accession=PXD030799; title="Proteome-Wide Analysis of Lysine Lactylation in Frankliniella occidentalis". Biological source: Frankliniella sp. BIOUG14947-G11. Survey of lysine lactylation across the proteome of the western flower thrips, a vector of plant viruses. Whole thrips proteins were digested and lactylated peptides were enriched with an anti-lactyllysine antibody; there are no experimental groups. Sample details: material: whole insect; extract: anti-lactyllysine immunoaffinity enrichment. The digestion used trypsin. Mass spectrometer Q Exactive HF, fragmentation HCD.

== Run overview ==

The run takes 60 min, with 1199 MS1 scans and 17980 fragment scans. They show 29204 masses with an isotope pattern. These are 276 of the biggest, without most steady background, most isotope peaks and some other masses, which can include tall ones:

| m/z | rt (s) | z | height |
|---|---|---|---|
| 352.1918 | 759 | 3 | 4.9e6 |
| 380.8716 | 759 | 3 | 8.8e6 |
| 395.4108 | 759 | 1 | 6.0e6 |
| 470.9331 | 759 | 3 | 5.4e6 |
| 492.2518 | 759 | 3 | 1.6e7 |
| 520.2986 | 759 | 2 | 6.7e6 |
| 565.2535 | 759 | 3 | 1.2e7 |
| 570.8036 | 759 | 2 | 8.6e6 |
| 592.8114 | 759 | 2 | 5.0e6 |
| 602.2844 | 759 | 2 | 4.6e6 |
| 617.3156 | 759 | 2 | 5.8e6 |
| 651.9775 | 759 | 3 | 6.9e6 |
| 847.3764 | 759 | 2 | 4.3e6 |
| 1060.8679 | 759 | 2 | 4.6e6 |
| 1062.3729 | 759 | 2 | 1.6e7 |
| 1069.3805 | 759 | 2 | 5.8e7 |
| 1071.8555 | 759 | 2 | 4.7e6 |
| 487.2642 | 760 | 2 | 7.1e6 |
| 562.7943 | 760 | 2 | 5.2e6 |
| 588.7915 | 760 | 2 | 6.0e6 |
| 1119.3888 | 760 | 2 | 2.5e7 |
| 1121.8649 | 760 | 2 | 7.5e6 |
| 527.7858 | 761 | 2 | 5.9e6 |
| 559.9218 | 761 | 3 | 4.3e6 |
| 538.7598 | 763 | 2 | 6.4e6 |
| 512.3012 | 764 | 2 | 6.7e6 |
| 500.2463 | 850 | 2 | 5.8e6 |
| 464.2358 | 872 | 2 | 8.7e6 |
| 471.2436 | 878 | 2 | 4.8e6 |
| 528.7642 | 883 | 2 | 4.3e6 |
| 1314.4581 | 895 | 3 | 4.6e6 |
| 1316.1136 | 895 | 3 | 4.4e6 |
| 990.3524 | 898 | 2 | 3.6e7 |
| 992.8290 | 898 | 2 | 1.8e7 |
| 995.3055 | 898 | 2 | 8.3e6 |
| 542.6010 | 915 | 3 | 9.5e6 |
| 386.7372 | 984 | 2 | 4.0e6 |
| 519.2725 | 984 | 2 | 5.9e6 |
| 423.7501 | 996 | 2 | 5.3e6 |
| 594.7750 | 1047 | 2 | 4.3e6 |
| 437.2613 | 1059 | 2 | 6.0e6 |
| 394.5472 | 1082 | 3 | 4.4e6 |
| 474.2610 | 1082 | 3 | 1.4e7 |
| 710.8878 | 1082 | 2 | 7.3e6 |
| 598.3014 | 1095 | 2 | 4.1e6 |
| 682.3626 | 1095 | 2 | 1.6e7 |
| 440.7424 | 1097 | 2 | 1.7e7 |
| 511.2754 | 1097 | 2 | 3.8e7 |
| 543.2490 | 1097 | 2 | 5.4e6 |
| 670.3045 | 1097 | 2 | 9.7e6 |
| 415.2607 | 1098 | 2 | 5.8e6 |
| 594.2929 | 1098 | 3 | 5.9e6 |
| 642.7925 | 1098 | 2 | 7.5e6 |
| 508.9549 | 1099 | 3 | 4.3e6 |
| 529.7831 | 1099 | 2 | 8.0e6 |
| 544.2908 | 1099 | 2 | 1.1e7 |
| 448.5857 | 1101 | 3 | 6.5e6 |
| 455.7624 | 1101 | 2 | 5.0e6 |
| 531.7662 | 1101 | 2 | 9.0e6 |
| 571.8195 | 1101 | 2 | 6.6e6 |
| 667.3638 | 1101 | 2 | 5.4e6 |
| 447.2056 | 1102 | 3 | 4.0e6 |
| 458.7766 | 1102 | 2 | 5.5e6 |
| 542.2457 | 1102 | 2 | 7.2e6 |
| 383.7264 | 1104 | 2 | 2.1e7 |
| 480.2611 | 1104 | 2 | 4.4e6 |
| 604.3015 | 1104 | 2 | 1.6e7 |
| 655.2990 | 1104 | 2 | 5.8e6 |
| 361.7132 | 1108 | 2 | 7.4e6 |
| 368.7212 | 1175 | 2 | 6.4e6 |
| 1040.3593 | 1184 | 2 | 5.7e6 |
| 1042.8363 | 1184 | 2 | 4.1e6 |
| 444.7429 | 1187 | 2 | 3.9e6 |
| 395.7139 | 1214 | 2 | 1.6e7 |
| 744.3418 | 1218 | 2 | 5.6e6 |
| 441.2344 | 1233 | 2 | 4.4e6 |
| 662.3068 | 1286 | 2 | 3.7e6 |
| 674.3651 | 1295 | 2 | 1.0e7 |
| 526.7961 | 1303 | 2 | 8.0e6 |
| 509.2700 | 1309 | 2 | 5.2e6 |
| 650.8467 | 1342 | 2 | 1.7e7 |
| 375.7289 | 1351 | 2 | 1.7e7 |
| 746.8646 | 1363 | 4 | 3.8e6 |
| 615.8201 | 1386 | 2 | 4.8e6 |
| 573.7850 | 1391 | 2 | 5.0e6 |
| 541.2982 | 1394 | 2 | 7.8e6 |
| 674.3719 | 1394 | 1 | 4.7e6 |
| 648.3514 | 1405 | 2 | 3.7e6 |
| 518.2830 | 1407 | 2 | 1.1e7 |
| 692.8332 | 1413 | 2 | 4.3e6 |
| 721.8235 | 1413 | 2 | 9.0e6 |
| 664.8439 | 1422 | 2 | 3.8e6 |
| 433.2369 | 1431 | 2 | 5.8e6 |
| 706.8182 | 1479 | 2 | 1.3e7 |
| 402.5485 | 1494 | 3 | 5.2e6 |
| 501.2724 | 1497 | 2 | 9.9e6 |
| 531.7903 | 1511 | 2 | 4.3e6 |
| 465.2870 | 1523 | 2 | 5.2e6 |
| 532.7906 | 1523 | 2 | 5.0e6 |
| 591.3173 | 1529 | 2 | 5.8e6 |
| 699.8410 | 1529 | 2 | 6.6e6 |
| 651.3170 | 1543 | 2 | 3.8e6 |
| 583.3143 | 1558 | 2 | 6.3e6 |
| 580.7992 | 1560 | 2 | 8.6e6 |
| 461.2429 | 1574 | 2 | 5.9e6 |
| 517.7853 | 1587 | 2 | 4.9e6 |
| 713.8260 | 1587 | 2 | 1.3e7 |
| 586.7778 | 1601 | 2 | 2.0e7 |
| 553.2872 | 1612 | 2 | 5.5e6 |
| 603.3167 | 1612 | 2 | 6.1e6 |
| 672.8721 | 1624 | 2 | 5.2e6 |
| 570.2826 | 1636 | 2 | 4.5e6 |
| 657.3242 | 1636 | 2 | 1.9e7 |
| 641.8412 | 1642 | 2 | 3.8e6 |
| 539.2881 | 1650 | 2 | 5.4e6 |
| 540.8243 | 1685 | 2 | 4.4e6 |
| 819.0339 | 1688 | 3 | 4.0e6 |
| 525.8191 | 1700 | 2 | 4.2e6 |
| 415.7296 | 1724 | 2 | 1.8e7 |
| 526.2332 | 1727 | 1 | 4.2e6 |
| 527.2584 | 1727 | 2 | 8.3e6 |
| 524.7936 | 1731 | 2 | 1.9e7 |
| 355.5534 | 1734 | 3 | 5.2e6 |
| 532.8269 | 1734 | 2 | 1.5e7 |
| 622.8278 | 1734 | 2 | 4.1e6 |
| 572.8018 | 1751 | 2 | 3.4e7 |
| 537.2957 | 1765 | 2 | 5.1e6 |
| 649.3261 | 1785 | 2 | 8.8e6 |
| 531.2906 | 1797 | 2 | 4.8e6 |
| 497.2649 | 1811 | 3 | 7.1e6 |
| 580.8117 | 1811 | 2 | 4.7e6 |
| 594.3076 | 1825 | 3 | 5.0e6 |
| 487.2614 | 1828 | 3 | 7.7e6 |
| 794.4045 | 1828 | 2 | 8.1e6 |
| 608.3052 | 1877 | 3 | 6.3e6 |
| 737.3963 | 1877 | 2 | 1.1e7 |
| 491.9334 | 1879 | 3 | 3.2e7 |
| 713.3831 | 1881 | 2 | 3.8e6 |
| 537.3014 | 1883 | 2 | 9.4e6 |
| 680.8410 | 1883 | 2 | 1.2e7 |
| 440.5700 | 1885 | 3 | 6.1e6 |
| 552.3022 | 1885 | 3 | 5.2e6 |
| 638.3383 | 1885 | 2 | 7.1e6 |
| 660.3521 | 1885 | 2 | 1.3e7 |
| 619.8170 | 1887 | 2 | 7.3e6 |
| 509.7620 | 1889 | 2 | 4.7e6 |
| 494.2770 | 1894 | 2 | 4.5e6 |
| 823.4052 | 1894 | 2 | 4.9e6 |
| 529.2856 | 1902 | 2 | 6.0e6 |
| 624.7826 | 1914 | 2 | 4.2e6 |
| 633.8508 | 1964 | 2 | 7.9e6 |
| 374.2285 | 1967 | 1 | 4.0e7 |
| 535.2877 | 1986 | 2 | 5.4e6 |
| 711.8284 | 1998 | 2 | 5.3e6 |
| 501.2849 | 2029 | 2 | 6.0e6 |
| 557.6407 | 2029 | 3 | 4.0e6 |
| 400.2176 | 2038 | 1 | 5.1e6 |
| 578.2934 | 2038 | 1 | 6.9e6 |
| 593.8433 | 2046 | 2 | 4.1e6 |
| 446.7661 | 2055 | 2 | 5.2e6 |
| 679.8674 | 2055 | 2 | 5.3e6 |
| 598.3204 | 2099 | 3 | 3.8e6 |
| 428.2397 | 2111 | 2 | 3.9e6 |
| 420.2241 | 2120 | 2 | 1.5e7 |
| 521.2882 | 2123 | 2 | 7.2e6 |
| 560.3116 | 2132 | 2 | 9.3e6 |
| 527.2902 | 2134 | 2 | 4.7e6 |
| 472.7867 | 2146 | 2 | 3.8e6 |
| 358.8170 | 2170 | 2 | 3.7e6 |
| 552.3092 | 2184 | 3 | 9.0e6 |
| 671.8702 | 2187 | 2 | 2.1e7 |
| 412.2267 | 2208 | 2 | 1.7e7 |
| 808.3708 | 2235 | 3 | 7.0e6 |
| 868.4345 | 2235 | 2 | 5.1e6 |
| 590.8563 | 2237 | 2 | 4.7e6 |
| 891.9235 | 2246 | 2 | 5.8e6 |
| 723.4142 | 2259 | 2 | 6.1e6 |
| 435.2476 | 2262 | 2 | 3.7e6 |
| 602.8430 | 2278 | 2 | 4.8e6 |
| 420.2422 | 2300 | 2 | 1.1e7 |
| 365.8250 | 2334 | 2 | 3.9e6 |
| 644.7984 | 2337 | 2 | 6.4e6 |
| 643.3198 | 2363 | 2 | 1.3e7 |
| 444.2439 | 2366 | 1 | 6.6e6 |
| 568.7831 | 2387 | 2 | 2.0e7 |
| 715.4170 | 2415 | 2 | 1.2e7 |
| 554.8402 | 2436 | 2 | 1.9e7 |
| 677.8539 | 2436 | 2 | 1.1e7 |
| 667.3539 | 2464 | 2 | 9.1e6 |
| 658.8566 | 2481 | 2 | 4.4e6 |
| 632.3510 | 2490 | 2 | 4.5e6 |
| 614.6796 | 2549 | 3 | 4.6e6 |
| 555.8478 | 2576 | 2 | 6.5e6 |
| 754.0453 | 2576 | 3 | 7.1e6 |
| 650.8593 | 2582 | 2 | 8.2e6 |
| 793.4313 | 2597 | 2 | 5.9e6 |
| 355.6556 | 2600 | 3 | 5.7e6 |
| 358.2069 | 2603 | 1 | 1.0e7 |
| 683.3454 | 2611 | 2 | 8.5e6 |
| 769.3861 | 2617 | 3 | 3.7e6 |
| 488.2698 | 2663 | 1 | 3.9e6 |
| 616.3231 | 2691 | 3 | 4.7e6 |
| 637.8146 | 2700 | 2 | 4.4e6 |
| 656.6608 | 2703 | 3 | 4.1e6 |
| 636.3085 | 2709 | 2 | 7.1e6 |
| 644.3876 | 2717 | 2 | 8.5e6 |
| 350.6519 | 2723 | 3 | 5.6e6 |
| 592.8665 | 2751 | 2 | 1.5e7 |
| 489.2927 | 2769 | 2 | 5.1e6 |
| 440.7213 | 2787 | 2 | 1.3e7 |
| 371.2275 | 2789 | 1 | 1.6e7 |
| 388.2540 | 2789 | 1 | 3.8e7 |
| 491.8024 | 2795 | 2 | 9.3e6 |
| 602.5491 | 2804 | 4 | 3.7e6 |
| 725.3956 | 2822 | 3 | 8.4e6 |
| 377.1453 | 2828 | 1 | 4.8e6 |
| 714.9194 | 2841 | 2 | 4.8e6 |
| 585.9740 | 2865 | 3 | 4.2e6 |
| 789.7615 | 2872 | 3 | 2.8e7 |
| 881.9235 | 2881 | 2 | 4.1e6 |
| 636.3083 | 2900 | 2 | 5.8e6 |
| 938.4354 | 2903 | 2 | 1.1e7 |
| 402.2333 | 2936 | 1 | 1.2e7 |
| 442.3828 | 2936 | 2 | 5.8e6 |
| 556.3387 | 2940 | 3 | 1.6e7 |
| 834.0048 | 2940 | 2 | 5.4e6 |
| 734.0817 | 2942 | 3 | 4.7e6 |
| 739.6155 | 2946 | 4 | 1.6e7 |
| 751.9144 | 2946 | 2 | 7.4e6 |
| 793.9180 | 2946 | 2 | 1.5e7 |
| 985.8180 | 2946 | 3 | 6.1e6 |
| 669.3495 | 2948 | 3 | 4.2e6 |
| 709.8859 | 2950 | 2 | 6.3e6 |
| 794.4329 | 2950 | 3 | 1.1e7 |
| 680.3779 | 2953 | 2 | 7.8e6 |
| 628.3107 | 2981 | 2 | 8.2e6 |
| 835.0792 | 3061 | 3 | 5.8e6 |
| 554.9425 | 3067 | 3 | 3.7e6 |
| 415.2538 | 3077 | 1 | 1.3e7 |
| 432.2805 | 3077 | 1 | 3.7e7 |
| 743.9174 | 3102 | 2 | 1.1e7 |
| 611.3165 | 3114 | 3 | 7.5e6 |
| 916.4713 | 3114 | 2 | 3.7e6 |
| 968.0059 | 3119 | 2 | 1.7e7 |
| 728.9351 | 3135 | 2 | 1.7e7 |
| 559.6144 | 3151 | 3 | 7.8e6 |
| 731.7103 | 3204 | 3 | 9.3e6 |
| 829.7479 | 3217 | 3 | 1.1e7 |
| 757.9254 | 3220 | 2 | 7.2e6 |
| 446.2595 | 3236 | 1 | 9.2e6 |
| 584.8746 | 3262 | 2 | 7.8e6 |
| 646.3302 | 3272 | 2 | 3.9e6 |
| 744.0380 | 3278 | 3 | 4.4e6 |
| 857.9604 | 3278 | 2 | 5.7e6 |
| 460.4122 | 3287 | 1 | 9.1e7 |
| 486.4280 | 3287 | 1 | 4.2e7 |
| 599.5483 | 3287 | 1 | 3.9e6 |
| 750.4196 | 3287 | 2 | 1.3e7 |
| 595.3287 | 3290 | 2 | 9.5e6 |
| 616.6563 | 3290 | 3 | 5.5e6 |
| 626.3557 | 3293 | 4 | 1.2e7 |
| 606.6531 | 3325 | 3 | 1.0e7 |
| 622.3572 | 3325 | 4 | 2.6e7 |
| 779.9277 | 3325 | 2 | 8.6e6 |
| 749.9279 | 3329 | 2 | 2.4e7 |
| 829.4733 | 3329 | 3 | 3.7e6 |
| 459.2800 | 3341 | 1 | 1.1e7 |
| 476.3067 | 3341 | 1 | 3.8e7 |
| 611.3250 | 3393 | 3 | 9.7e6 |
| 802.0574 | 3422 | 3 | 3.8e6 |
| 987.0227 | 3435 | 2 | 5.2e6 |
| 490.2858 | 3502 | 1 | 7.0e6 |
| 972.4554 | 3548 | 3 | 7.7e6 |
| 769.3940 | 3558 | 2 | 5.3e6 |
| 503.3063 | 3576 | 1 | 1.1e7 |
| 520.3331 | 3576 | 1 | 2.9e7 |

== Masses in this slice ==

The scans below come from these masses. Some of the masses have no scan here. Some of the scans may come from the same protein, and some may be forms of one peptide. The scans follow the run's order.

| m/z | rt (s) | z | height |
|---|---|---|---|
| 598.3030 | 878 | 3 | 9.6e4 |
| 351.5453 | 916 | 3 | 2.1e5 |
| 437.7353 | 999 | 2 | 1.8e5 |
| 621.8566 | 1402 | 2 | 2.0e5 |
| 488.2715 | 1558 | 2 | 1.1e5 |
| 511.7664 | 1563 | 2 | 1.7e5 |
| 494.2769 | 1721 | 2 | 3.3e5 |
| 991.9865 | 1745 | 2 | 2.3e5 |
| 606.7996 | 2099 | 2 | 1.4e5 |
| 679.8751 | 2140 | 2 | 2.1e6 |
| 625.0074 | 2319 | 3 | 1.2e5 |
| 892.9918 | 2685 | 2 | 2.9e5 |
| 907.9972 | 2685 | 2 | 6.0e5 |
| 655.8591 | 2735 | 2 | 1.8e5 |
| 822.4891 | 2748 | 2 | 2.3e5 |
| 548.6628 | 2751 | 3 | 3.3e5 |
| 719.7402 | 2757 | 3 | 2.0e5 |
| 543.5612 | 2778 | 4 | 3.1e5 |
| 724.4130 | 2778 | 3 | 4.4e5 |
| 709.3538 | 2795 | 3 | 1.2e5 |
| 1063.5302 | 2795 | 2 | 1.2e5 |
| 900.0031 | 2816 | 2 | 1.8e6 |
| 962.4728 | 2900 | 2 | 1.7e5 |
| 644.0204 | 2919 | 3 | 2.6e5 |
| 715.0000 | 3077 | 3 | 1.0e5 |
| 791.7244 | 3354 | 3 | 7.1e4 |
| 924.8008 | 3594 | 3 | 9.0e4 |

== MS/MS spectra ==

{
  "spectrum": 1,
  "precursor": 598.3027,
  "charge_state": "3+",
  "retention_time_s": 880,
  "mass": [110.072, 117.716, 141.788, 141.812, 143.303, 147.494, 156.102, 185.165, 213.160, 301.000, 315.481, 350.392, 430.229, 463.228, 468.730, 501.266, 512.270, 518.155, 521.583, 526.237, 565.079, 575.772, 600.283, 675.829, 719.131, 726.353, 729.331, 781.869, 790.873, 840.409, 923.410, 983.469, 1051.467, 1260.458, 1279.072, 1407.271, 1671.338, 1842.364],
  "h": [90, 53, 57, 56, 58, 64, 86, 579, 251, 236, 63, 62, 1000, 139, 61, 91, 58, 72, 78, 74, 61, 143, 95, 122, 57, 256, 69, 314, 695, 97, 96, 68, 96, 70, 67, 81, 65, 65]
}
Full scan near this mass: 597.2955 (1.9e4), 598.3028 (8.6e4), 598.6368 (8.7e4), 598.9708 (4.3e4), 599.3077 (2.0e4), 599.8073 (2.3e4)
What it could be: {"LVETK[Lactyl]VQGHEHSSNR": "90%"}
Ions assigned: 110.072 imm H | 185.165 a2 | 213.160 b2 | 463.228 y4 | 526.237 y9(2+) | 575.772 y10(2+) | 600.283 y5 | 675.829 y11(2+) | 726.353 y12(2+) | 729.331 y6 | 781.869 y13-18(2+) | 790.873 y13(2+) | 840.409 y14(2+) | 923.410 y8 | 1051.467 y9

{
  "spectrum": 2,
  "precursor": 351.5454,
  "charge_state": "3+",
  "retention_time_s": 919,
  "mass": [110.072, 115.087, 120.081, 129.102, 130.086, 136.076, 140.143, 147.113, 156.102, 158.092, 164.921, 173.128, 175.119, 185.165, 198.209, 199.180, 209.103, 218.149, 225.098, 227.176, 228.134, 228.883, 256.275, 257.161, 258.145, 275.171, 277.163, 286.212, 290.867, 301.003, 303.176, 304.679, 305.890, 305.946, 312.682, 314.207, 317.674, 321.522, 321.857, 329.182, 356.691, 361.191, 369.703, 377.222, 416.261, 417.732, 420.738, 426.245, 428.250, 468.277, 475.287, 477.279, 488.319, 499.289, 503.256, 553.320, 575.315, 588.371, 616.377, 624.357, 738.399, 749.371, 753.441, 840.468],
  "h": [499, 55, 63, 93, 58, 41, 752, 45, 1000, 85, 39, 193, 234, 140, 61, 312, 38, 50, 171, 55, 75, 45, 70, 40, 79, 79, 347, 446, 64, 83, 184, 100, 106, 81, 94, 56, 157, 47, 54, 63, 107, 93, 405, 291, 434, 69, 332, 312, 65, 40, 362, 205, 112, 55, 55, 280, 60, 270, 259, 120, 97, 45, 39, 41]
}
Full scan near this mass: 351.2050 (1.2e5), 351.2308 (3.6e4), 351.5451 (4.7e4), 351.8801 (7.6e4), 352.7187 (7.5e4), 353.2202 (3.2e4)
What it could be: {"VLSHQLK[Lactyl]R": "85%"}
Ions assigned: 110.072 imm H | 158.092 y1-17 | 175.119 y1 | 185.165 a2 | 377.222 y5(2+) | 420.738 y6(2+) | 468.277 y7-18(2+) | 477.279 y7(2+) | 488.319 y3 | 616.377 y4 | 753.441 y5 | 840.468 y6

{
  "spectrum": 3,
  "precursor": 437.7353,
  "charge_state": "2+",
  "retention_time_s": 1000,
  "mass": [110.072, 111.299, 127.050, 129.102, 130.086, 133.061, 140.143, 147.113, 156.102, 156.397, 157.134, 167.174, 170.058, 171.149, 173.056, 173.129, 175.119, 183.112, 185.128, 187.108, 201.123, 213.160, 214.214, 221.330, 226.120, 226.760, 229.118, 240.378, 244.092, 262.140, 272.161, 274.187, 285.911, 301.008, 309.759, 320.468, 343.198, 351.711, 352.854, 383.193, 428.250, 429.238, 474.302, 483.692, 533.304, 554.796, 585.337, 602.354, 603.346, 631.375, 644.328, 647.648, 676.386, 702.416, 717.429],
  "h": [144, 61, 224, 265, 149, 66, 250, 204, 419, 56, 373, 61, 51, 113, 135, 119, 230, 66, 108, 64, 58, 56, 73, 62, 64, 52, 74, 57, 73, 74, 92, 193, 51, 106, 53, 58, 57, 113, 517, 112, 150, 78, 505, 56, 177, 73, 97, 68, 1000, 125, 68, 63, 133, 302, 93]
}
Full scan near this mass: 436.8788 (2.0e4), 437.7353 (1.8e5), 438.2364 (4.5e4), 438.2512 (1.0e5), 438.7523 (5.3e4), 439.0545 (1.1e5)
What it could be: {"GDVEK[Lactyl]VR": "90%"}
Ions assigned: 173.056 b2 | 175.119 y1 | 274.187 y2 | 343.198 y5-17(2+) | 351.711 y5(2+) | 474.302 y3 | 585.337 y4-18 | 603.346 y4 | 702.416 y5

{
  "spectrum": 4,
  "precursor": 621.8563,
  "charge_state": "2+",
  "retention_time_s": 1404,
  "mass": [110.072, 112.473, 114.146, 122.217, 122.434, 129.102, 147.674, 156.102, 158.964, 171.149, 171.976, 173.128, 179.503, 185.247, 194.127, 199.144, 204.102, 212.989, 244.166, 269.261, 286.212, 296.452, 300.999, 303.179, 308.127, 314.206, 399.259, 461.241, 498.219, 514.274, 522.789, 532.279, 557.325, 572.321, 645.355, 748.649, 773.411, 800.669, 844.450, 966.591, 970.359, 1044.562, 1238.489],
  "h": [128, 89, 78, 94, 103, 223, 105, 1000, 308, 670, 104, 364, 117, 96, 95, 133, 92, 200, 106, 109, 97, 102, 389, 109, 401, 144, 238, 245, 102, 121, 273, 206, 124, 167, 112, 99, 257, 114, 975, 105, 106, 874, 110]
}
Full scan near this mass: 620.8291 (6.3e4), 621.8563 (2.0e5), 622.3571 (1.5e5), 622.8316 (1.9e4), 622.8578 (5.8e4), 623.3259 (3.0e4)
What it could be: {"VVK[Lactyl]AQLQEQK": "90%"}
Ions assigned: 129.102 y1-18 | 171.149 a2 | 199.144 b2 | 399.259 b3 | 514.274 y8-17(2+) | 522.789 y8(2+) | 532.279 y4 | 572.321 y9(2+) | 645.355 y5 | 773.411 y6 | 844.450 y7 | 1044.562 y8

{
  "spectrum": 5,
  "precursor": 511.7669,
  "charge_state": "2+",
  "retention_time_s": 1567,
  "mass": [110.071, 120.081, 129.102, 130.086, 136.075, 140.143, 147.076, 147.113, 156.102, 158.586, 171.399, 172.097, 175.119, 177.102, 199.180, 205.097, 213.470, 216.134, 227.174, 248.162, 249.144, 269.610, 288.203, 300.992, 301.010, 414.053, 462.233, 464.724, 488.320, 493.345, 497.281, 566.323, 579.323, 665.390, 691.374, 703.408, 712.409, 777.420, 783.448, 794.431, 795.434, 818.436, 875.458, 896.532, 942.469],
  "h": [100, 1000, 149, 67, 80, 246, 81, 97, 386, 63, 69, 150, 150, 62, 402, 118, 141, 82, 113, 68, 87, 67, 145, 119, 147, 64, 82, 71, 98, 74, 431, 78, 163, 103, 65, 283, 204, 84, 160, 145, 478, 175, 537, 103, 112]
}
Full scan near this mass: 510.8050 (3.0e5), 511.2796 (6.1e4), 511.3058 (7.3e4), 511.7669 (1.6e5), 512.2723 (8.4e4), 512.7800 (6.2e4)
What it could be: {"FGDSQK[Lactyl]LR": "90%"}
Ions assigned: 120.081 imm F | 175.119 y1 | 177.102 a2 | 205.097 b2 | 288.203 y2 | 488.320 y3 | 703.408 y5 | 818.436 y6 | 875.458 y7

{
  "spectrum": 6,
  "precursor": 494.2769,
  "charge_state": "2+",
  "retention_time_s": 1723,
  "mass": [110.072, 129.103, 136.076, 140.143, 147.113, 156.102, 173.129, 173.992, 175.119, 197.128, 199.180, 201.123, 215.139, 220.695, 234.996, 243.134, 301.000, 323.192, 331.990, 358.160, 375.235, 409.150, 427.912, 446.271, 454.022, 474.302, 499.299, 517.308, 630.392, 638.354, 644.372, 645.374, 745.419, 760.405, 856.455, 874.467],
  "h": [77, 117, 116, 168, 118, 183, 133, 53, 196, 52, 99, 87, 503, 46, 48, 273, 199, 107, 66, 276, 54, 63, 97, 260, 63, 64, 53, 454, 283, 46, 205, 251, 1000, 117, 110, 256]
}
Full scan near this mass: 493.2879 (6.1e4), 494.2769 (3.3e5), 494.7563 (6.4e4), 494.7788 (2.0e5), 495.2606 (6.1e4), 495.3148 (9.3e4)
What it could be: {"LEDLAAK[Lactyl]R": "90%"}
Ions assigned: 175.119 y1 | 215.139 a2 | 243.134 b2 | 358.160 b3 | 375.235 y2 | 446.271 y3 | 499.299 y4-18 | 517.308 y4 | 630.392 y5 | 745.419 y6 | 856.455 y7-18 | 874.467 y7

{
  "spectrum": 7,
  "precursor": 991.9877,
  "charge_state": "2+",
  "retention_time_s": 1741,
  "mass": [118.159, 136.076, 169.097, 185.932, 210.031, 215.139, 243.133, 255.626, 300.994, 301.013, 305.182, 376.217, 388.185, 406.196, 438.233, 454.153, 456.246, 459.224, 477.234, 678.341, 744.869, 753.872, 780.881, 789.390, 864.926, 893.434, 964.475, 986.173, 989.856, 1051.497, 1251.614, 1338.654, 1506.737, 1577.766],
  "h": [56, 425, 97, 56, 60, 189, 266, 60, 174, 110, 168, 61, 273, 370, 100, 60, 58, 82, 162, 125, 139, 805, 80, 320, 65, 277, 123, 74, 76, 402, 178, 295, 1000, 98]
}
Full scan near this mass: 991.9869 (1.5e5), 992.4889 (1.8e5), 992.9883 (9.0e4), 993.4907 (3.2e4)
What it could be: {"ELYAPASK[Lactyl]SASQSQSASAK": "90%"}
Ions assigned: 136.076 imm Y | 169.097 int AP | 215.139 a2 | 243.133 b2 | 305.182 y3 | 376.217 y4 | 388.185 b3-18 | 406.196 b3 | 456.246 int PASK[Lactyl] | 459.224 b4-18 | 477.234 b4 | 678.341 y7 | 744.869 y15-18(2+) | 753.872 y15(2+) | 780.881 y16-17(2+) | 789.390 y16(2+) | 893.434 y9 | 964.475 y10 | 1051.497 y11 | 1251.614 y12 | 1338.654 y13 | 1506.737 y15 | 1577.766 y16

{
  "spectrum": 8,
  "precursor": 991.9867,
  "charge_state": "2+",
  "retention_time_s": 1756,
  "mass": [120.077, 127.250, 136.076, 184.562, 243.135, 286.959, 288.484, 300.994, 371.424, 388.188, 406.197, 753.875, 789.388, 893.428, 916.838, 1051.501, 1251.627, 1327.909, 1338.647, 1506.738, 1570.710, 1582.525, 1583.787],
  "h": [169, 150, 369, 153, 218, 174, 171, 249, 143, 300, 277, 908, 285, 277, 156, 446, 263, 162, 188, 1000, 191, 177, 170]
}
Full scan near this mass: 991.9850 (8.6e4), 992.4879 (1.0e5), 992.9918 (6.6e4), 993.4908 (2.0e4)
What it could be: {"ELYAPASK[Lactyl]SASQSQSASAK": "40%"}
Ions assigned: 136.076 imm Y | 243.135 b2 | 388.188 b3-18 | 406.197 b3 | 753.875 y15(2+) | 789.388 y16(2+) | 893.428 y9 | 1051.501 y11 | 1251.627 y12 | 1338.647 y13 | 1506.738 y15

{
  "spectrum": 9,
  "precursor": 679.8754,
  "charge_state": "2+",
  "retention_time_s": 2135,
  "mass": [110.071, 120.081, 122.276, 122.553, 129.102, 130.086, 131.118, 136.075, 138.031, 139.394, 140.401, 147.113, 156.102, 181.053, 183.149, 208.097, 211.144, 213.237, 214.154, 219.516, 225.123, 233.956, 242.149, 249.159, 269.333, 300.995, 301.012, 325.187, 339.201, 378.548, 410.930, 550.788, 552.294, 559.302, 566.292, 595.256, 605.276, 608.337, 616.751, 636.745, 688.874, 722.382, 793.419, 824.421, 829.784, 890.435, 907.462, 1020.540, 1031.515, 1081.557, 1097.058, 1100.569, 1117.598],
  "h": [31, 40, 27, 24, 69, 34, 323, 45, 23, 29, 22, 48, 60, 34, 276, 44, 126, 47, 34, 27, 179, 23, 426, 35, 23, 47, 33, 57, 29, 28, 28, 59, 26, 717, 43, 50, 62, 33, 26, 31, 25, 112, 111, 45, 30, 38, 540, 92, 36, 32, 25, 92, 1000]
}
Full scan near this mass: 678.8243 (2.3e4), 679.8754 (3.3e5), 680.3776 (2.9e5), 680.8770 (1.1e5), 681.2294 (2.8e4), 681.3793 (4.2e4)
What it could be: {"LQPINANK[Lactyl]NFK": "90%"}
Ions assigned: 120.081 imm F | 129.102 y1-18 | 130.086 y1-17 | 147.113 y1 | 183.149 int PI-28 | 211.144 int PI | 214.154 a2 | 225.123 b2-17 | 242.149 b2 | 325.187 int PIN | 339.201 b3 | 550.788 y9-17(2+) | 559.302 y9(2+) | 608.337 y4 | 722.382 y5 | 793.419 y6 | 890.435 y7-17 | 907.462 y7 | 1020.540 y8 | 1100.569 y9-17 | 1117.598 y9

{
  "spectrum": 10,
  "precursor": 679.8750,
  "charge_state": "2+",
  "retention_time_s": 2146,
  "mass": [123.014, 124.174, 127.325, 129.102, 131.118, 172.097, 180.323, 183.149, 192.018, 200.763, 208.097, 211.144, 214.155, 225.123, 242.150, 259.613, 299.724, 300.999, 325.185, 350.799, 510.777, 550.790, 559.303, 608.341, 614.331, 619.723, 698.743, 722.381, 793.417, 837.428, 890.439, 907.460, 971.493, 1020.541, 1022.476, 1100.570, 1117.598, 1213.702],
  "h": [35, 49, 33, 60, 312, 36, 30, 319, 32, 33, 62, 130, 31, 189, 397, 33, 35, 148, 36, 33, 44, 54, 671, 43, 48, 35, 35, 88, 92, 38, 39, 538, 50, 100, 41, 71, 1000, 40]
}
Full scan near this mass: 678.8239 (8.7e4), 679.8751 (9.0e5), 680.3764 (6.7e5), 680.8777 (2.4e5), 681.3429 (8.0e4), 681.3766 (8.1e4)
The same precursor as scan 9 and at about the same time. The peaks in common include scan 9's b2, y4, y5, y6, y7, y8, y9 and y9(2+).
What it could be: {"LQPINANK[Lactyl]NFK": "85%"}
Ions assigned: 129.102 y1-18 | 183.149 int PI-28 | 211.144 int PI | 214.155 a2 | 225.123 b2-17 | 242.150 b2 | 325.185 int PIN | 510.777 y8(2+) | 550.790 y9-17(2+) | 559.303 y9(2+) | 608.341 y4 | 722.381 y5 | 793.417 y6 | 890.439 y7-17 | 907.460 y7 | 1020.541 y8 | 1100.570 y9-17 | 1117.598 y9

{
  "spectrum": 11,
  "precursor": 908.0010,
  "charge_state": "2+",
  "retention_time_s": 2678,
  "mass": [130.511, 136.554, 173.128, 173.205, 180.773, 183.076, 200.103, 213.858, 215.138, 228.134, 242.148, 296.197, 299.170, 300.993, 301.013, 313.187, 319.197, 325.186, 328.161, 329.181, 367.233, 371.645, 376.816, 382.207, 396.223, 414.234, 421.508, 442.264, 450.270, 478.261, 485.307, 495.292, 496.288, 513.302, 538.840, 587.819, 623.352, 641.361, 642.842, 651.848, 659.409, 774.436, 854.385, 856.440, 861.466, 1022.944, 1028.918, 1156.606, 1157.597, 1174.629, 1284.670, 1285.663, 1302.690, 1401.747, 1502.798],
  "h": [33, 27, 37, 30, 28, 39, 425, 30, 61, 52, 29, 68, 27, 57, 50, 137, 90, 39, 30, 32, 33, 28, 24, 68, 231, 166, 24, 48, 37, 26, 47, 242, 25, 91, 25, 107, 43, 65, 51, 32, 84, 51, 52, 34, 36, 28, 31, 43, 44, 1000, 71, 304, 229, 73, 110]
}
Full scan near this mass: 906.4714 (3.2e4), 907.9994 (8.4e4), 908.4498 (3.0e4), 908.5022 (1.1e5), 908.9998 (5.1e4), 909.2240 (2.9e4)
What it could be: {"AQLTVQPK[hydroxyisobutyryl]SDN[Deamidated]LLTAK picked at isotope +1": "60%", "AQLTVQ[Deamidated]PK[hydroxyisobutyryl]SDNLLTAK picked at isotope +1": "20%", "AQLTVQPK[hydroxyisobutyryl]SDNLLTAK picked at isotope +2": "5%"}
The 1 Da shift has two readings: isotope or deamidation.
Ions assigned for the leading candidate: 183.076 b2-17 | 200.103 b2 | 313.187 b3 | 319.197 y3 | 325.186 int VQP | 329.181 int TVQ | 396.223 b4-18 | 414.234 b4 | 442.264 int QLTV | 485.307 a5 | 495.292 b5-18 | 513.302 b5 | 623.352 b6-18 | 641.361 b6 | 642.842 y11-17(2+) | 1156.606 y10-17 | 1284.670 y11-17 | 1285.663 y11-17+i

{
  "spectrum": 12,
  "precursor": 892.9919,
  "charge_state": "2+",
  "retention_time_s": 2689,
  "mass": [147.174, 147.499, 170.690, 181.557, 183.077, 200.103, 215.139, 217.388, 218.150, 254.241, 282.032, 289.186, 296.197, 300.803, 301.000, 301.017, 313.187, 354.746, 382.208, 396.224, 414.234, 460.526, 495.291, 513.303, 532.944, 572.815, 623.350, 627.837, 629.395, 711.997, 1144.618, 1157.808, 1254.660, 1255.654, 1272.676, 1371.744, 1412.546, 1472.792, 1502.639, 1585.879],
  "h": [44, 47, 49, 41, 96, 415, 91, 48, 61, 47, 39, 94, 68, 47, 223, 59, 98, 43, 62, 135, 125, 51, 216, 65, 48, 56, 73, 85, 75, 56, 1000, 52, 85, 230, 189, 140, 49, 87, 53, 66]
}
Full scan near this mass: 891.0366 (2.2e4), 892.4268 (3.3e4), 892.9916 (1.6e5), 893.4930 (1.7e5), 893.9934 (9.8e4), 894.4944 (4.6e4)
What it could be: {"AQLTVQPK[Carboxymethyl]SDNLLTAK": "35%"}
Ions assigned: 183.077 b2-17 | 200.103 b2 | 215.139 int LT | 218.150 y2 | 313.187 b3 | 396.224 b4-18 | 414.234 b4 | 495.291 b5-18 | 513.303 b5 | 572.815 y10(2+) | 623.350 b6-18 | 627.837 y11-18(2+) | 1144.618 y10 | 1254.660 y11-18 | 1255.654 y11-17 | 1272.676 y11 | 1371.744 y12 | 1472.792 y13 | 1585.879 y14

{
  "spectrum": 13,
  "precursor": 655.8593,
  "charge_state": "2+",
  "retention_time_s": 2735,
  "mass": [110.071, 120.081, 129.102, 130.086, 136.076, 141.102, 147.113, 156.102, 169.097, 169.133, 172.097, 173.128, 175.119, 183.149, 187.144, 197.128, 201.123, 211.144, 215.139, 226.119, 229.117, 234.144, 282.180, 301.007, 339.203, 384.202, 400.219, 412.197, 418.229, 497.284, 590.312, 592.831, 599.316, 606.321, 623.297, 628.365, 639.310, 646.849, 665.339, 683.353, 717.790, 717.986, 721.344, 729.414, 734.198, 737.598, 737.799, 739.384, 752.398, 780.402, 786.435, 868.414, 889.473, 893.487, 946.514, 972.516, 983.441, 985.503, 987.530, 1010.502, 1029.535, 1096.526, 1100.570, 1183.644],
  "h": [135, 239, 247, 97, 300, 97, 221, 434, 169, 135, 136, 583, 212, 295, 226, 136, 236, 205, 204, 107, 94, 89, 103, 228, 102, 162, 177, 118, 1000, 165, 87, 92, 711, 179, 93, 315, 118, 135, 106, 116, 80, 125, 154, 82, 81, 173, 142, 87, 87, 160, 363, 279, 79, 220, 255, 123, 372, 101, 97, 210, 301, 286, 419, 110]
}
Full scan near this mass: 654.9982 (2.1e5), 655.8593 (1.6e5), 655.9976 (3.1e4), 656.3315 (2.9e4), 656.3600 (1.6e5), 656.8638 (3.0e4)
What it could be: {"LPAGWGTPIPSSK": "99%"}
Ions assigned: 129.102 y1-18 | 130.086 y1-17 | 141.102 int PA-28 | 147.113 y1 | 169.097 int PA | 183.149 a2 | 211.144 b2 | 226.119 int PAG | 234.144 y2 | 282.180 b3 | 339.203 b4 | 400.219 y4-18 | 412.197 int PAGW | 418.229 y4 | 590.312 y12-18(2+) | 599.316 y12(2+) | 628.365 y6 | 646.849 prec-18(2+) | 665.339 b7-18 | 683.353 b7 | 729.414 y7 | 780.402 b8 | 786.435 y8 | 893.487 b9 | 972.516 y9 | 1029.535 y10 | 1100.570 y11

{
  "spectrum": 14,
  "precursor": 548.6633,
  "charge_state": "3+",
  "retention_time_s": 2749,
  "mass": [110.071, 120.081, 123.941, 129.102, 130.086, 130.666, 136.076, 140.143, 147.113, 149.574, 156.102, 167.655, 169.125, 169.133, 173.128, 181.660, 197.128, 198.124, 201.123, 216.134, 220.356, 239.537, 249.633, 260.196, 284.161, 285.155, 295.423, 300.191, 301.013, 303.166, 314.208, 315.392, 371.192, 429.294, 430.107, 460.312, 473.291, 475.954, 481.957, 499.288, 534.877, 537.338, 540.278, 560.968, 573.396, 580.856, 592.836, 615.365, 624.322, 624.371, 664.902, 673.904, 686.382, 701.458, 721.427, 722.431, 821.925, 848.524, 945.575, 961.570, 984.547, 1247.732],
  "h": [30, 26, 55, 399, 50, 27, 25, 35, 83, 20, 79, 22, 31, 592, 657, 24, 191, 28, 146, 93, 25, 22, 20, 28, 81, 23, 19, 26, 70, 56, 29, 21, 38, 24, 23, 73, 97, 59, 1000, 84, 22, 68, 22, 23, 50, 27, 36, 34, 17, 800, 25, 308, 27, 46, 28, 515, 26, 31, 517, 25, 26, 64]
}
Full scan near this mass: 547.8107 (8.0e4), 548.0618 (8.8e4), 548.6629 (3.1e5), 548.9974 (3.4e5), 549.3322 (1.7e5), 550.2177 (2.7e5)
What it could be: {"SLPVSSKPFQIK[Lactyl]LK": "90%"}
Ions assigned: 120.081 imm F | 129.102 y1-18 | 130.086 y1-17 | 147.113 y1 | 169.133 int PV-28 | 173.128 a2 | 197.128 int PV | 198.124 int SK-18 | 201.123 b2 | 216.134 int SK | 260.196 y2 | 284.161 int PVS | 285.155 int SSK-18 | 303.166 int SSK | 314.208 int IK[Lactyl] | 371.192 int PVSS | 460.312 y3 | 473.291 y7(2+) | 481.957 y12(3+) | 499.288 int PVSSK | 537.338 y8(2+) | 573.396 y4 | 580.856 y9(2+) | 592.836 b11(2+) | 615.365 y10-18(2+) | 624.371 y10(2+) | 664.902 y11-18(2+) | 673.904 y11(2+) | 686.382 int PFQIK[Lactyl] | 701.458 y5 | 722.431 y12(2+) | 848.524 y6 | 945.575 y7 | 1247.732 y10

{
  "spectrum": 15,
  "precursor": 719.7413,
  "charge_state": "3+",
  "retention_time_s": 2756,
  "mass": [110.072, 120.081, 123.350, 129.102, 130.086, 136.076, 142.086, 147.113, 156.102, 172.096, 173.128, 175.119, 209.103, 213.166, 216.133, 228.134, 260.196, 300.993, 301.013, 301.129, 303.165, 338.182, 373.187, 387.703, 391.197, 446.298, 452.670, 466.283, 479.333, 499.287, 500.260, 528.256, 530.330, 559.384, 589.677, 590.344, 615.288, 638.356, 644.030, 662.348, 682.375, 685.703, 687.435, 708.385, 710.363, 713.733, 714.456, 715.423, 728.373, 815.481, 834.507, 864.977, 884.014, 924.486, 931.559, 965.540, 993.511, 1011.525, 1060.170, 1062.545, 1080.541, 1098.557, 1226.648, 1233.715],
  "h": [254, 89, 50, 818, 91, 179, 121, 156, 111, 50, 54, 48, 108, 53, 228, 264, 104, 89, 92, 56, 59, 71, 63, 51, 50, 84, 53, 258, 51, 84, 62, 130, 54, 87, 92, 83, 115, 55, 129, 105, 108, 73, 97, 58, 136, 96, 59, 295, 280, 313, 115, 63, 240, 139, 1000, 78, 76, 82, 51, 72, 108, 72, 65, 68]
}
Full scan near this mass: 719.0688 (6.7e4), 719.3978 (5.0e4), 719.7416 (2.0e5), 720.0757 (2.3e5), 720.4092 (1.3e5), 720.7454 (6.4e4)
What it could be: {"LNYHSLPVSSKPFQIK[Carboxymethyl]LK": "75%"}
Ions assigned: 110.072 imm H | 120.081 imm F | 129.102 y1-18 | 130.086 y1-17 | 136.076 imm Y | 147.113 y1 | 216.133 int SK | 228.134 b2 | 260.196 y2 | 301.129 int YH | 303.165 int SSK | 338.182 int HSL | 373.187 b3-18 | 391.197 b3 | 446.298 y3 | 466.283 y7(2+) | 499.287 int PVSSK | 500.260 a4 | 528.256 b4 | 530.330 y8(2+) | 559.384 y4 | 589.677 y15(3+) | 615.288 b5 | 644.030 y16(3+) | 662.348 b12(2+) | 687.435 y5 | 710.363 b6-18 | 713.733 prec-18(3+) | 715.423 y12(2+) | 728.373 b6 | 815.481 y14(2+) | 834.507 y6 | 884.014 y15(2+) | 924.486 b8 | 931.559 y7 | 965.540 y16(2+) | 993.511 b9-18 | 1011.525 b9 | 1080.541 b10-18 | 1098.557 b10 | 1226.648 b11 | 1233.715 y10

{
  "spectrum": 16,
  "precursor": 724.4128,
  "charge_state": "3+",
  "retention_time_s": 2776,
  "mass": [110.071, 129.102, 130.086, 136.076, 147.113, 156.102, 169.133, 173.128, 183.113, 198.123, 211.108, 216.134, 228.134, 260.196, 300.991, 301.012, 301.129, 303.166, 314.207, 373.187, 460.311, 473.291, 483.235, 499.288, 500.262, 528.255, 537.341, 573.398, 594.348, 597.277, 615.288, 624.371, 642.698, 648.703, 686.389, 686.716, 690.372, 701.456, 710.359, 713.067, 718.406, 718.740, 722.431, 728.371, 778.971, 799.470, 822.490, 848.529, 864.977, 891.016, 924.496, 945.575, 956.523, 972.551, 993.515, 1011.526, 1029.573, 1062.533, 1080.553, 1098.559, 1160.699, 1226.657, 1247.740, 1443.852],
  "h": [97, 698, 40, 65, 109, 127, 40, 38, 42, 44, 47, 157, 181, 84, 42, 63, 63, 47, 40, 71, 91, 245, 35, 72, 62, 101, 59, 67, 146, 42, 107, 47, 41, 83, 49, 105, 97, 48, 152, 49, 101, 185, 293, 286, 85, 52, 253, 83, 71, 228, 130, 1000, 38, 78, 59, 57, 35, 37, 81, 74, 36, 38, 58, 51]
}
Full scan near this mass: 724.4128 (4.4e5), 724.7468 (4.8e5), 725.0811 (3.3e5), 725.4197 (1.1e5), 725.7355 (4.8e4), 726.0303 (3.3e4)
Relative to scan 14, the neutral mass is about 527.25 Da heavier. Recurring here: scan 14's y5, y6, y7, y7(2+), y8(2+), y10, y10(2+) and y12(2+). Shifted by that mass: scan 14's b2 to 728.371 (b6 here).
What it could be: {"LNYHSLPVSSKPFQIK[Lactyl]LK": "90%"}
Ions assigned: 110.071 imm H | 129.102 y1-18 | 130.086 y1-17 | 136.076 imm Y | 147.113 y1 | 198.123 int SK-18 | 211.108 b2-17 | 216.134 int SK | 228.134 b2 | 260.196 y2 | 301.129 int YH | 303.166 int SSK | 314.207 int IK[Lactyl] | 373.187 b3-18 | 460.311 y3 | 473.291 y7(2+) | 499.288 int PVSSK | 500.262 a4 | 528.255 b4 | 537.341 y8(2+) | 573.398 y4 | 594.348 y15(3+) | 597.277 b5-18 | 615.288 b5 | 624.371 y10(2+) | 648.703 y16(3+) | 686.389 int PFQIK[Lactyl] | 686.716 y17(3+) | 701.456 y5 | 710.359 b6-18 | 718.406 prec-18(3+) | 718.740 prec-17(3+) | 722.431 y12(2+) | 728.371 b6 | 778.971 y13(2+) | 799.470 int PFQIK[Lactyl]L | 822.490 y14(2+) | 848.529 y6 | 891.016 y15(2+) | 924.496 b8 | 945.575 y7 | 956.523 b16(2+) | 972.551 y16(2+) | 993.515 b9-18 | 1011.526 b9 | 1029.573 y17(2+) | 1080.553 b10-18 | 1098.559 b10 | 1160.699 y9 | 1226.657 b11 | 1247.740 y10 | 1443.852 y12

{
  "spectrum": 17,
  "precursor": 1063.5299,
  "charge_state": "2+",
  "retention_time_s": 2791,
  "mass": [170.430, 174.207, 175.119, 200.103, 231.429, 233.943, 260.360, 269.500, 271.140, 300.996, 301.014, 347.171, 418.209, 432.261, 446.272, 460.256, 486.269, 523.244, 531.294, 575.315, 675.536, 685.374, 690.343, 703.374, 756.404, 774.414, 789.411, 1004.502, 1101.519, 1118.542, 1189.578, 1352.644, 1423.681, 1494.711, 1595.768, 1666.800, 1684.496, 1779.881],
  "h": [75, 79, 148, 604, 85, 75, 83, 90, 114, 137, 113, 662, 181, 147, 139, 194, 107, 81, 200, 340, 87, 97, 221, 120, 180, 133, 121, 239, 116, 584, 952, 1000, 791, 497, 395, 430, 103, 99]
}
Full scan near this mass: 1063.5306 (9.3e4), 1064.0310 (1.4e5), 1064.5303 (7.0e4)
What it could be: {"AQFIATAAYANSQVDEK[Lactyl]AR": "90%"}
Ions assigned: 175.119 y1 | 200.103 b2 | 347.171 b3 | 432.261 a4 | 446.272 y3 | 460.256 b4 | 531.294 b5 | 575.315 y4 | 690.343 y5 | 703.374 b7 | 756.404 b8-18 | 774.414 b8 | 789.411 y6 | 1004.502 y8 | 1101.519 y9-17 | 1118.542 y9 | 1189.578 y10 | 1352.644 y11 | 1423.681 y12 | 1494.711 y13 | 1595.768 y14 | 1666.800 y15 | 1779.881 y16

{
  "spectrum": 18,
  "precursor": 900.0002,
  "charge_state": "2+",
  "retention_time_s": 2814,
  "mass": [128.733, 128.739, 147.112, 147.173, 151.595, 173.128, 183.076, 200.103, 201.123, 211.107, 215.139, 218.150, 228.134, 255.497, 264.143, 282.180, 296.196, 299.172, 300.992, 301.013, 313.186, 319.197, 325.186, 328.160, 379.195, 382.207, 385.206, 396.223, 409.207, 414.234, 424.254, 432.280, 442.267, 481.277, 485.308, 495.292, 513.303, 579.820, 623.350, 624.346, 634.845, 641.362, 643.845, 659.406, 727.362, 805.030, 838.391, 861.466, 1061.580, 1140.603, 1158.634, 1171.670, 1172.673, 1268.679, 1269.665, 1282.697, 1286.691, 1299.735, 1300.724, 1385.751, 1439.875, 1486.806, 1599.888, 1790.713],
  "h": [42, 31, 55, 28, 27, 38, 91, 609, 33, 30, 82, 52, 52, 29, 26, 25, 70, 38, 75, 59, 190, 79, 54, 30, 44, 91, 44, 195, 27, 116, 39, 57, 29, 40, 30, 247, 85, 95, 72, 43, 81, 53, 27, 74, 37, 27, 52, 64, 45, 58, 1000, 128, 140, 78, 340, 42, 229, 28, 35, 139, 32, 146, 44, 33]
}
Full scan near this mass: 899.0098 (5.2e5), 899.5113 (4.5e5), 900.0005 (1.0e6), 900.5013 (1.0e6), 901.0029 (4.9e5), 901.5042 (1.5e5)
What it could be: {"AQLTVQPK[Lactyl]SDNLLTAK": "90%"}
Ions assigned: 147.112 y1 | 183.076 b2-17 | 200.103 b2 | 201.123 y2-17 | 215.139 int LT | 218.150 y2 | 228.134 int VQ | 313.186 b3 | 319.197 y3 | 325.186 int VQP | 385.206 int PK[Lactyl]S | 396.223 b4-18 | 414.234 b4 | 432.280 y4 | 442.267 int QLTV | 485.308 a5 | 495.292 b5-18 | 513.303 b5 | 579.820 y10(2+) | 623.350 b6-18 | 634.845 y11-18(2+) | 641.362 b6 | 643.845 y11(2+) | 659.406 y6 | 727.362 int PK[Lactyl]SDNL | 861.466 y8 | 1061.580 y9 | 1158.634 y10 | 1268.679 y11-18 | 1269.665 y11-17 | 1286.691 y11 | 1385.751 y12 | 1486.806 y13 | 1599.888 y14

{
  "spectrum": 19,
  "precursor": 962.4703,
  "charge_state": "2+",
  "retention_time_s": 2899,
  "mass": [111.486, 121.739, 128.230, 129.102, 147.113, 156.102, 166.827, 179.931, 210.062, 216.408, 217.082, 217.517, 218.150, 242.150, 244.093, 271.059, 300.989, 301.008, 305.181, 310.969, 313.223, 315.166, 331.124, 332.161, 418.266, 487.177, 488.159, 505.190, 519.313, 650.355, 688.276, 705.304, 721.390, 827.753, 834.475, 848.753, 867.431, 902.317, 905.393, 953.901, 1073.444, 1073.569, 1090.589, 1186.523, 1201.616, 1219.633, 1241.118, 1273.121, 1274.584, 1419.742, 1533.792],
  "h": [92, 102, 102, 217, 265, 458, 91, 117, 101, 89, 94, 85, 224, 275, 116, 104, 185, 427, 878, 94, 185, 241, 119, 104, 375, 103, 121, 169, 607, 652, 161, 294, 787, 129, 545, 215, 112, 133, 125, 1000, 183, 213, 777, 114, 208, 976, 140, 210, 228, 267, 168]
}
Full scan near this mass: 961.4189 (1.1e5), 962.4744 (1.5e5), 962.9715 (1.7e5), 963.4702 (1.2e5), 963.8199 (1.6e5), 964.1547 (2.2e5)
What it could be: {"SSSENK[Lactyl]EQQLAMTLSAK": "45%", "SSSENK[Lactyl]EQQLAMTISAK": "45%"}
The sequence fits with Ile and with Leu.
Ions assigned for the leading candidate: 129.102 y1-18 | 147.113 y1 | 217.082 int SE | 218.150 y2 | 242.150 int QL | 244.093 b3-18 | 305.181 y3 | 315.166 int NK[Lactyl] | 331.124 int SEN | 418.266 y4 | 487.177 b5-18 | 488.159 b5-17 | 505.190 b5 | 519.313 y5 | 650.355 y6 | 688.276 b6-17 | 705.304 b6 | 721.390 y7 | 834.475 y8 | 1073.444 b9-17 | 1073.569 y10-17 | 1090.589 y10 | 1186.523 b10-17 | 1201.616 y11-18 | 1219.633 y11 | 1274.584 b11 | 1419.742 y12 | 1533.792 y13

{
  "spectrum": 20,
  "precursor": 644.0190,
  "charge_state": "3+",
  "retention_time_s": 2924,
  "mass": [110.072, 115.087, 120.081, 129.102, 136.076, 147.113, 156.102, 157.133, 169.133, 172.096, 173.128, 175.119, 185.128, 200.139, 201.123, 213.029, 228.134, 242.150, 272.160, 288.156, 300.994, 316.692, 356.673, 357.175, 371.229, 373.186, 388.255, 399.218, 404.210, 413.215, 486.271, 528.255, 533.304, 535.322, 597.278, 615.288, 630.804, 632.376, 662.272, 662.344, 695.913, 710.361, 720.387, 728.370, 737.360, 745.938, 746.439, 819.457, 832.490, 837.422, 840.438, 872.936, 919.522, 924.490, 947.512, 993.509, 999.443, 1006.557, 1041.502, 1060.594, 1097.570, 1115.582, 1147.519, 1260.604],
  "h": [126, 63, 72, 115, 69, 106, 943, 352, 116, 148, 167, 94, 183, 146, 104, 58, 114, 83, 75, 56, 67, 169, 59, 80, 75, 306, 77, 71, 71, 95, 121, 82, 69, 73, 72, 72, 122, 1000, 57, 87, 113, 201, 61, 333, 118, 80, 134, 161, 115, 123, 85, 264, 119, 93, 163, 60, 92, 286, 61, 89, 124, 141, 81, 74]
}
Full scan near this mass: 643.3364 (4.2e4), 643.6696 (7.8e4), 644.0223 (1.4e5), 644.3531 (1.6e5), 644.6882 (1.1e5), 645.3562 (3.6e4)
Compared with scan 16, the neutral mass is about 241.18 Da lighter. The peaks in common include that scan's b2, b4, b5, b6, b8 and y1. Moved by the same mass: scan 16's y9 to 919.522 (y7 here), y10 to 1006.557 (y8 here).
What it could be: {"LNYHSLPVSSK[Lactyl]PFQIK": "90%"}
Ions assigned: 110.072 imm H | 120.081 imm F | 129.102 y1-18 | 136.076 imm Y | 147.113 y1 | 173.128 int SL-28 | 200.139 a2 | 201.123 int SL | 228.134 b2 | 242.150 int QI | 288.156 int SK[Lactyl] | 316.692 y5(2+) | 371.229 y3-17 | 373.186 b3-18 | 388.255 y3 | 404.210 b7-18(2+) | 413.215 b7(2+) | 486.271 int PFQI | 528.255 b4 | 535.322 y4 | 597.278 b5-18 | 615.288 b5 | 632.376 y5 | 710.361 b6-18 | 728.370 b6 | 832.490 y6 | 919.522 y7 | 924.490 b8 | 993.509 b9-18 | 1006.557 y8

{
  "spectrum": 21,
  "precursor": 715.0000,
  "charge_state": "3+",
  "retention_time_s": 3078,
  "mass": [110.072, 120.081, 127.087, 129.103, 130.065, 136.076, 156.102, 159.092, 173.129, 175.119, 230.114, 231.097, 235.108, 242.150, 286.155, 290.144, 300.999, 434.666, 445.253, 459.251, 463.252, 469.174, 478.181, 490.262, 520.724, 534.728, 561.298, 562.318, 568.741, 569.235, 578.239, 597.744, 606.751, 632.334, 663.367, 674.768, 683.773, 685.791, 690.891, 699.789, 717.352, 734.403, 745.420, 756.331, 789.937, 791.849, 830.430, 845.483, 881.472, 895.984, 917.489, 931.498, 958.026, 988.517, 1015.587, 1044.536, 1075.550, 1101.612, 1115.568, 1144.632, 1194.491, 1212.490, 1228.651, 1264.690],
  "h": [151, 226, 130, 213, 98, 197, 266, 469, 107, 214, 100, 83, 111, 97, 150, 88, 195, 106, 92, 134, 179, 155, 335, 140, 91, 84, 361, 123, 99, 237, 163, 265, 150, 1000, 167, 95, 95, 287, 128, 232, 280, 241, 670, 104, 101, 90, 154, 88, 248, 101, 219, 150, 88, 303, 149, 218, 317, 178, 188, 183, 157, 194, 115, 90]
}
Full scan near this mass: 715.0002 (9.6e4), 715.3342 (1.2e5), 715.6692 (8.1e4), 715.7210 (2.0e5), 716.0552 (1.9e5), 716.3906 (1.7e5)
What it could be: {"DFHDTHDSLSGWLAAK[Lactyl]DR": "90%"}
Ions assigned: 110.072 imm H | 120.081 imm F | 159.092 imm W | 175.119 y1 | 235.108 a2 | 290.144 y2 | 434.666 b7(2+) | 469.174 b8-18(2+) | 478.181 b8(2+) | 490.262 y3 | 534.728 b9(2+) | 561.298 y4 | 569.235 b10-18(2+) | 578.239 b10(2+) | 597.744 b11-18(2+) | 606.751 b11(2+) | 632.334 y5 | 699.789 b12(2+) | 745.420 y6 | 756.331 b13(2+) | 791.849 b14(2+) | 931.498 y7 | 988.517 y8 | 1075.550 y9 | 1194.491 b11-18 | 1212.490 b11

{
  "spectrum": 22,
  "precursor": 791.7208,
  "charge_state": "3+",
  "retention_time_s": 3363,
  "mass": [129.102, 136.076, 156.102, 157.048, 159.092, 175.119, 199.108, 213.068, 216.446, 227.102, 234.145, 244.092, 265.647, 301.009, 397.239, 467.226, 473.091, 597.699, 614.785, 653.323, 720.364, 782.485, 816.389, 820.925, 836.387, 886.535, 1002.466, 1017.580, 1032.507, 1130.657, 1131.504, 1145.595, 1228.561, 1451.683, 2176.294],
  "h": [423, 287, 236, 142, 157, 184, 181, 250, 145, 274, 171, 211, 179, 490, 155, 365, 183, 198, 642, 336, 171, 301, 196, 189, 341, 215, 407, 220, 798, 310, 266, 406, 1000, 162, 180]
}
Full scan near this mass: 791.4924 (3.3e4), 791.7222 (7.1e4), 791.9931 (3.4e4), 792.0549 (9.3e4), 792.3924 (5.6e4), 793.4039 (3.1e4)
What it could be: {"DQVLHNEPVIPEWYYK[Carboxymethyl]ER": "70%"}
Ions assigned: 136.076 imm Y | 159.092 imm W | 175.119 y1 | 199.108 int EP-28 | 227.102 int EP | 244.092 b2 | 467.226 b8(2+) | 614.785 y8(2+) | 653.323 y4 | 816.389 y5 | 836.387 b7 | 1002.466 y6 | 1032.507 b9 | 1131.504 y7 | 1145.595 b10 | 1228.561 y8

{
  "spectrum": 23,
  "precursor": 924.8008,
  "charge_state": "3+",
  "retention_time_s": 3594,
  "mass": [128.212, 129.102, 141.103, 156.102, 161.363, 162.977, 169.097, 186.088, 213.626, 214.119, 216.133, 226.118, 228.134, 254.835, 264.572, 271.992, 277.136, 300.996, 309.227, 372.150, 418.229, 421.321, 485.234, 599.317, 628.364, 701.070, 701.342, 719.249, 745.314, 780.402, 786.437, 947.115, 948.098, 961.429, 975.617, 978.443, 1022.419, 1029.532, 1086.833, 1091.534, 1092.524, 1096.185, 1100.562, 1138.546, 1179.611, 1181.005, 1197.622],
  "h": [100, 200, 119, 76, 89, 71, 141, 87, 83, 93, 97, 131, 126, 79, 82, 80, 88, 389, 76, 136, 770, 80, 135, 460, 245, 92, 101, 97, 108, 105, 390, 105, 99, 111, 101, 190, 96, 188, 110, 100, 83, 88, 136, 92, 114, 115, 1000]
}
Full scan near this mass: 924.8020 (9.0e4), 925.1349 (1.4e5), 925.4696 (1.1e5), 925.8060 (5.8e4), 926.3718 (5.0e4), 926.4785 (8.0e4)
What it could be: {"VNN[Deamidated]AEYAK[hydroxyisobutyryl]INEQLPAGWGTPIPSSK picked at isotope +1": "15%", "VNNAEYAK[hydroxyisobutyryl]IN[Deamidated]EQLPAGWGTPIPSSK picked at isotope +1": "15%"}
Ions assigned for the leading candidate: 129.102 y1-18 | 141.103 int PA-28 | 169.097 int PA | 214.119 b2 | 216.133 y2-18 | 226.118 int PAG | 228.134 int IN | 372.150 int NEQ | 418.229 y4 | 485.234 int INEQ | 599.317 y12(2+) | 628.364 y6 | 745.314 b7-18 | 786.437 y8 | 1029.532 y10 | 1100.562 y11 | 1179.611 y12-18 | 1197.622 y12

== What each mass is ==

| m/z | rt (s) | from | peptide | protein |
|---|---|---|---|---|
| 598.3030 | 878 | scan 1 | LVETK[Lactyl]VQGHEHSSNR | Dolichyl-diphosphooligosaccharide--protein glycosyltransferase subunit 1 (A0A6J1SFR6) |
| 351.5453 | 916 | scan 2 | VLSHQLK[Lactyl]R | Dolichyl-diphosphooligosaccharide--protein glycosyltransferase subunit 1 (A0A6J1SFR6) |
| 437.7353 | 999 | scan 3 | GDVEK[Lactyl]VR | Prostaglandin reductase 1 (A0A6J1SDH7) |
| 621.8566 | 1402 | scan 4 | VVK[Lactyl]AQLQEQK | Dystonin isoform X1 (A0A9C6U306) |
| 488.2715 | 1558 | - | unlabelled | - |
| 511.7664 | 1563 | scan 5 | FGDSQK[Lactyl]LR | Dystonin isoform X1 (A0A9C6U306) |
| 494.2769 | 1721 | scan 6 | LEDLAAK[Lactyl]R | Dystonin isoform X1 (A0A9C6U306) |
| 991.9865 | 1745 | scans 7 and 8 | ELYAPASK[Lactyl]SASQSQSASAK | a variant or close relative of Vitellogenin-1 (A0A6J1RUH2) |
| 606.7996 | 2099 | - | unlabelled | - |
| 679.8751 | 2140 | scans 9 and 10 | LQPINANK[Lactyl]NFK | a variant or close relative of Vitellogenin-1 (A0A6J1RUH2) |
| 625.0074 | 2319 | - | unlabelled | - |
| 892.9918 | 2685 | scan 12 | AQLTVQPK[Carboxymethyl]SDNLLTAK (only a guess) | a variant or close relative of Vitellogenin-1 (A0A6J1RUH2), if the peptide is right |
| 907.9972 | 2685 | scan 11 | AQLTVQPK[hydroxyisobutyryl]SDN[Deamidated]LLTAK picked at isotope +1 (uncertain) | a variant or close relative of Vitellogenin-1 (A0A6J1RUH2) |
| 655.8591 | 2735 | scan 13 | LPAGWGTPIPSSK | a variant or close relative of Vitellogenin-1 (A0A6J1RUH2) |
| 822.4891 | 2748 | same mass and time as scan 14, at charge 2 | SLPVSSKPFQIK[Lactyl]LK | a variant or close relative of Vitellogenin-1 (A0A6J1RUH2) |
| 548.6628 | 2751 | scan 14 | SLPVSSKPFQIK[Lactyl]LK | a variant or close relative of Vitellogenin-1 (A0A6J1RUH2) |
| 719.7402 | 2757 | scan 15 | LNYHSLPVSSKPFQIK[Carboxymethyl]LK (uncertain) | a variant or close relative of Vitellogenin-1 (A0A6J1RUH2), if the peptide is right |
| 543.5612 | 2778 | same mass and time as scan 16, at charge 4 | LNYHSLPVSSKPFQIK[Lactyl]LK | a variant or close relative of Vitellogenin-1 (A0A6J1RUH2) |
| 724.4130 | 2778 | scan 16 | LNYHSLPVSSKPFQIK[Lactyl]LK | a variant or close relative of Vitellogenin-1 (A0A6J1RUH2) |
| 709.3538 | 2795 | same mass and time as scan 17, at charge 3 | AQFIATAAYANSQVDEK[Lactyl]AR | a variant or close relative of Vitellogenin-1 (A0A6J1RUH2) |
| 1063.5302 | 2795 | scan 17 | AQFIATAAYANSQVDEK[Lactyl]AR | a variant or close relative of Vitellogenin-1 (A0A6J1RUH2) |
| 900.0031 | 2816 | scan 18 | AQLTVQPK[Lactyl]SDNLLTAK | a variant or close relative of Vitellogenin-1 (A0A6J1RUH2) |
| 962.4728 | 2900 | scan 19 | SSSENK[Lactyl]EQQLAMTLSAK (I or L uncertain) | a variant or close relative of Vitellogenin-1 (A0A6J1RUH2) |
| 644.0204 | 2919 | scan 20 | LNYHSLPVSSK[Lactyl]PFQIK | a variant or close relative of Vitellogenin-1 (A0A6J1RUH2) |
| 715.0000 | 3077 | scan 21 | DFHDTHDSLSGWLAAK[Lactyl]DR | Dystonin isoform X1 (A0A9C6U306) |
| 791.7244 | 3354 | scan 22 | DQVLHNEPVIPEWYYK[Carboxymethyl]ER (uncertain) | Uncharacterized protein LOC113201998 (A0A6J1RTY0), if the peptide is right |
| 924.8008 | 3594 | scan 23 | VNN[Deamidated]AEYAK[hydroxyisobutyryl]INEQLPAGWGTPIPSSK picked at isotope +1 (only a guess) | a variant or close relative of Vitellogenin-1 (A0A6J1RUH2), if the peptide is right |

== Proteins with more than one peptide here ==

- Scans 1 and 2: 2 peptides of Dolichyl-diphosphooligosaccharide--protein glycosyltransferase subunit 1 (LOC113207639, A0A6J1SFR6, Frankliniella occidentalis). These scans cover residues 96-110 and 481-488 of its 609 residues.
- Scans 4, 5, 6 and 21: 4 peptides of Dystonin isoform X1 (LOC113206569, A0A9C6U306, Frankliniella occidentalis). These scans cover residues 1815-1822, 2161-2178, 2957-2966 and 4865-4872 of its 5235 residues.
- Scans 7, 9, 10, 11, 13, 14, 16, 17, 18, 19 and 20: 9 peptides of Vitellogenin-1 (LOC113202497, A0A6J1RUH2, Frankliniella occidentalis) or of its close relatives. Scans 8, 12, 15 and 23 may belong here too.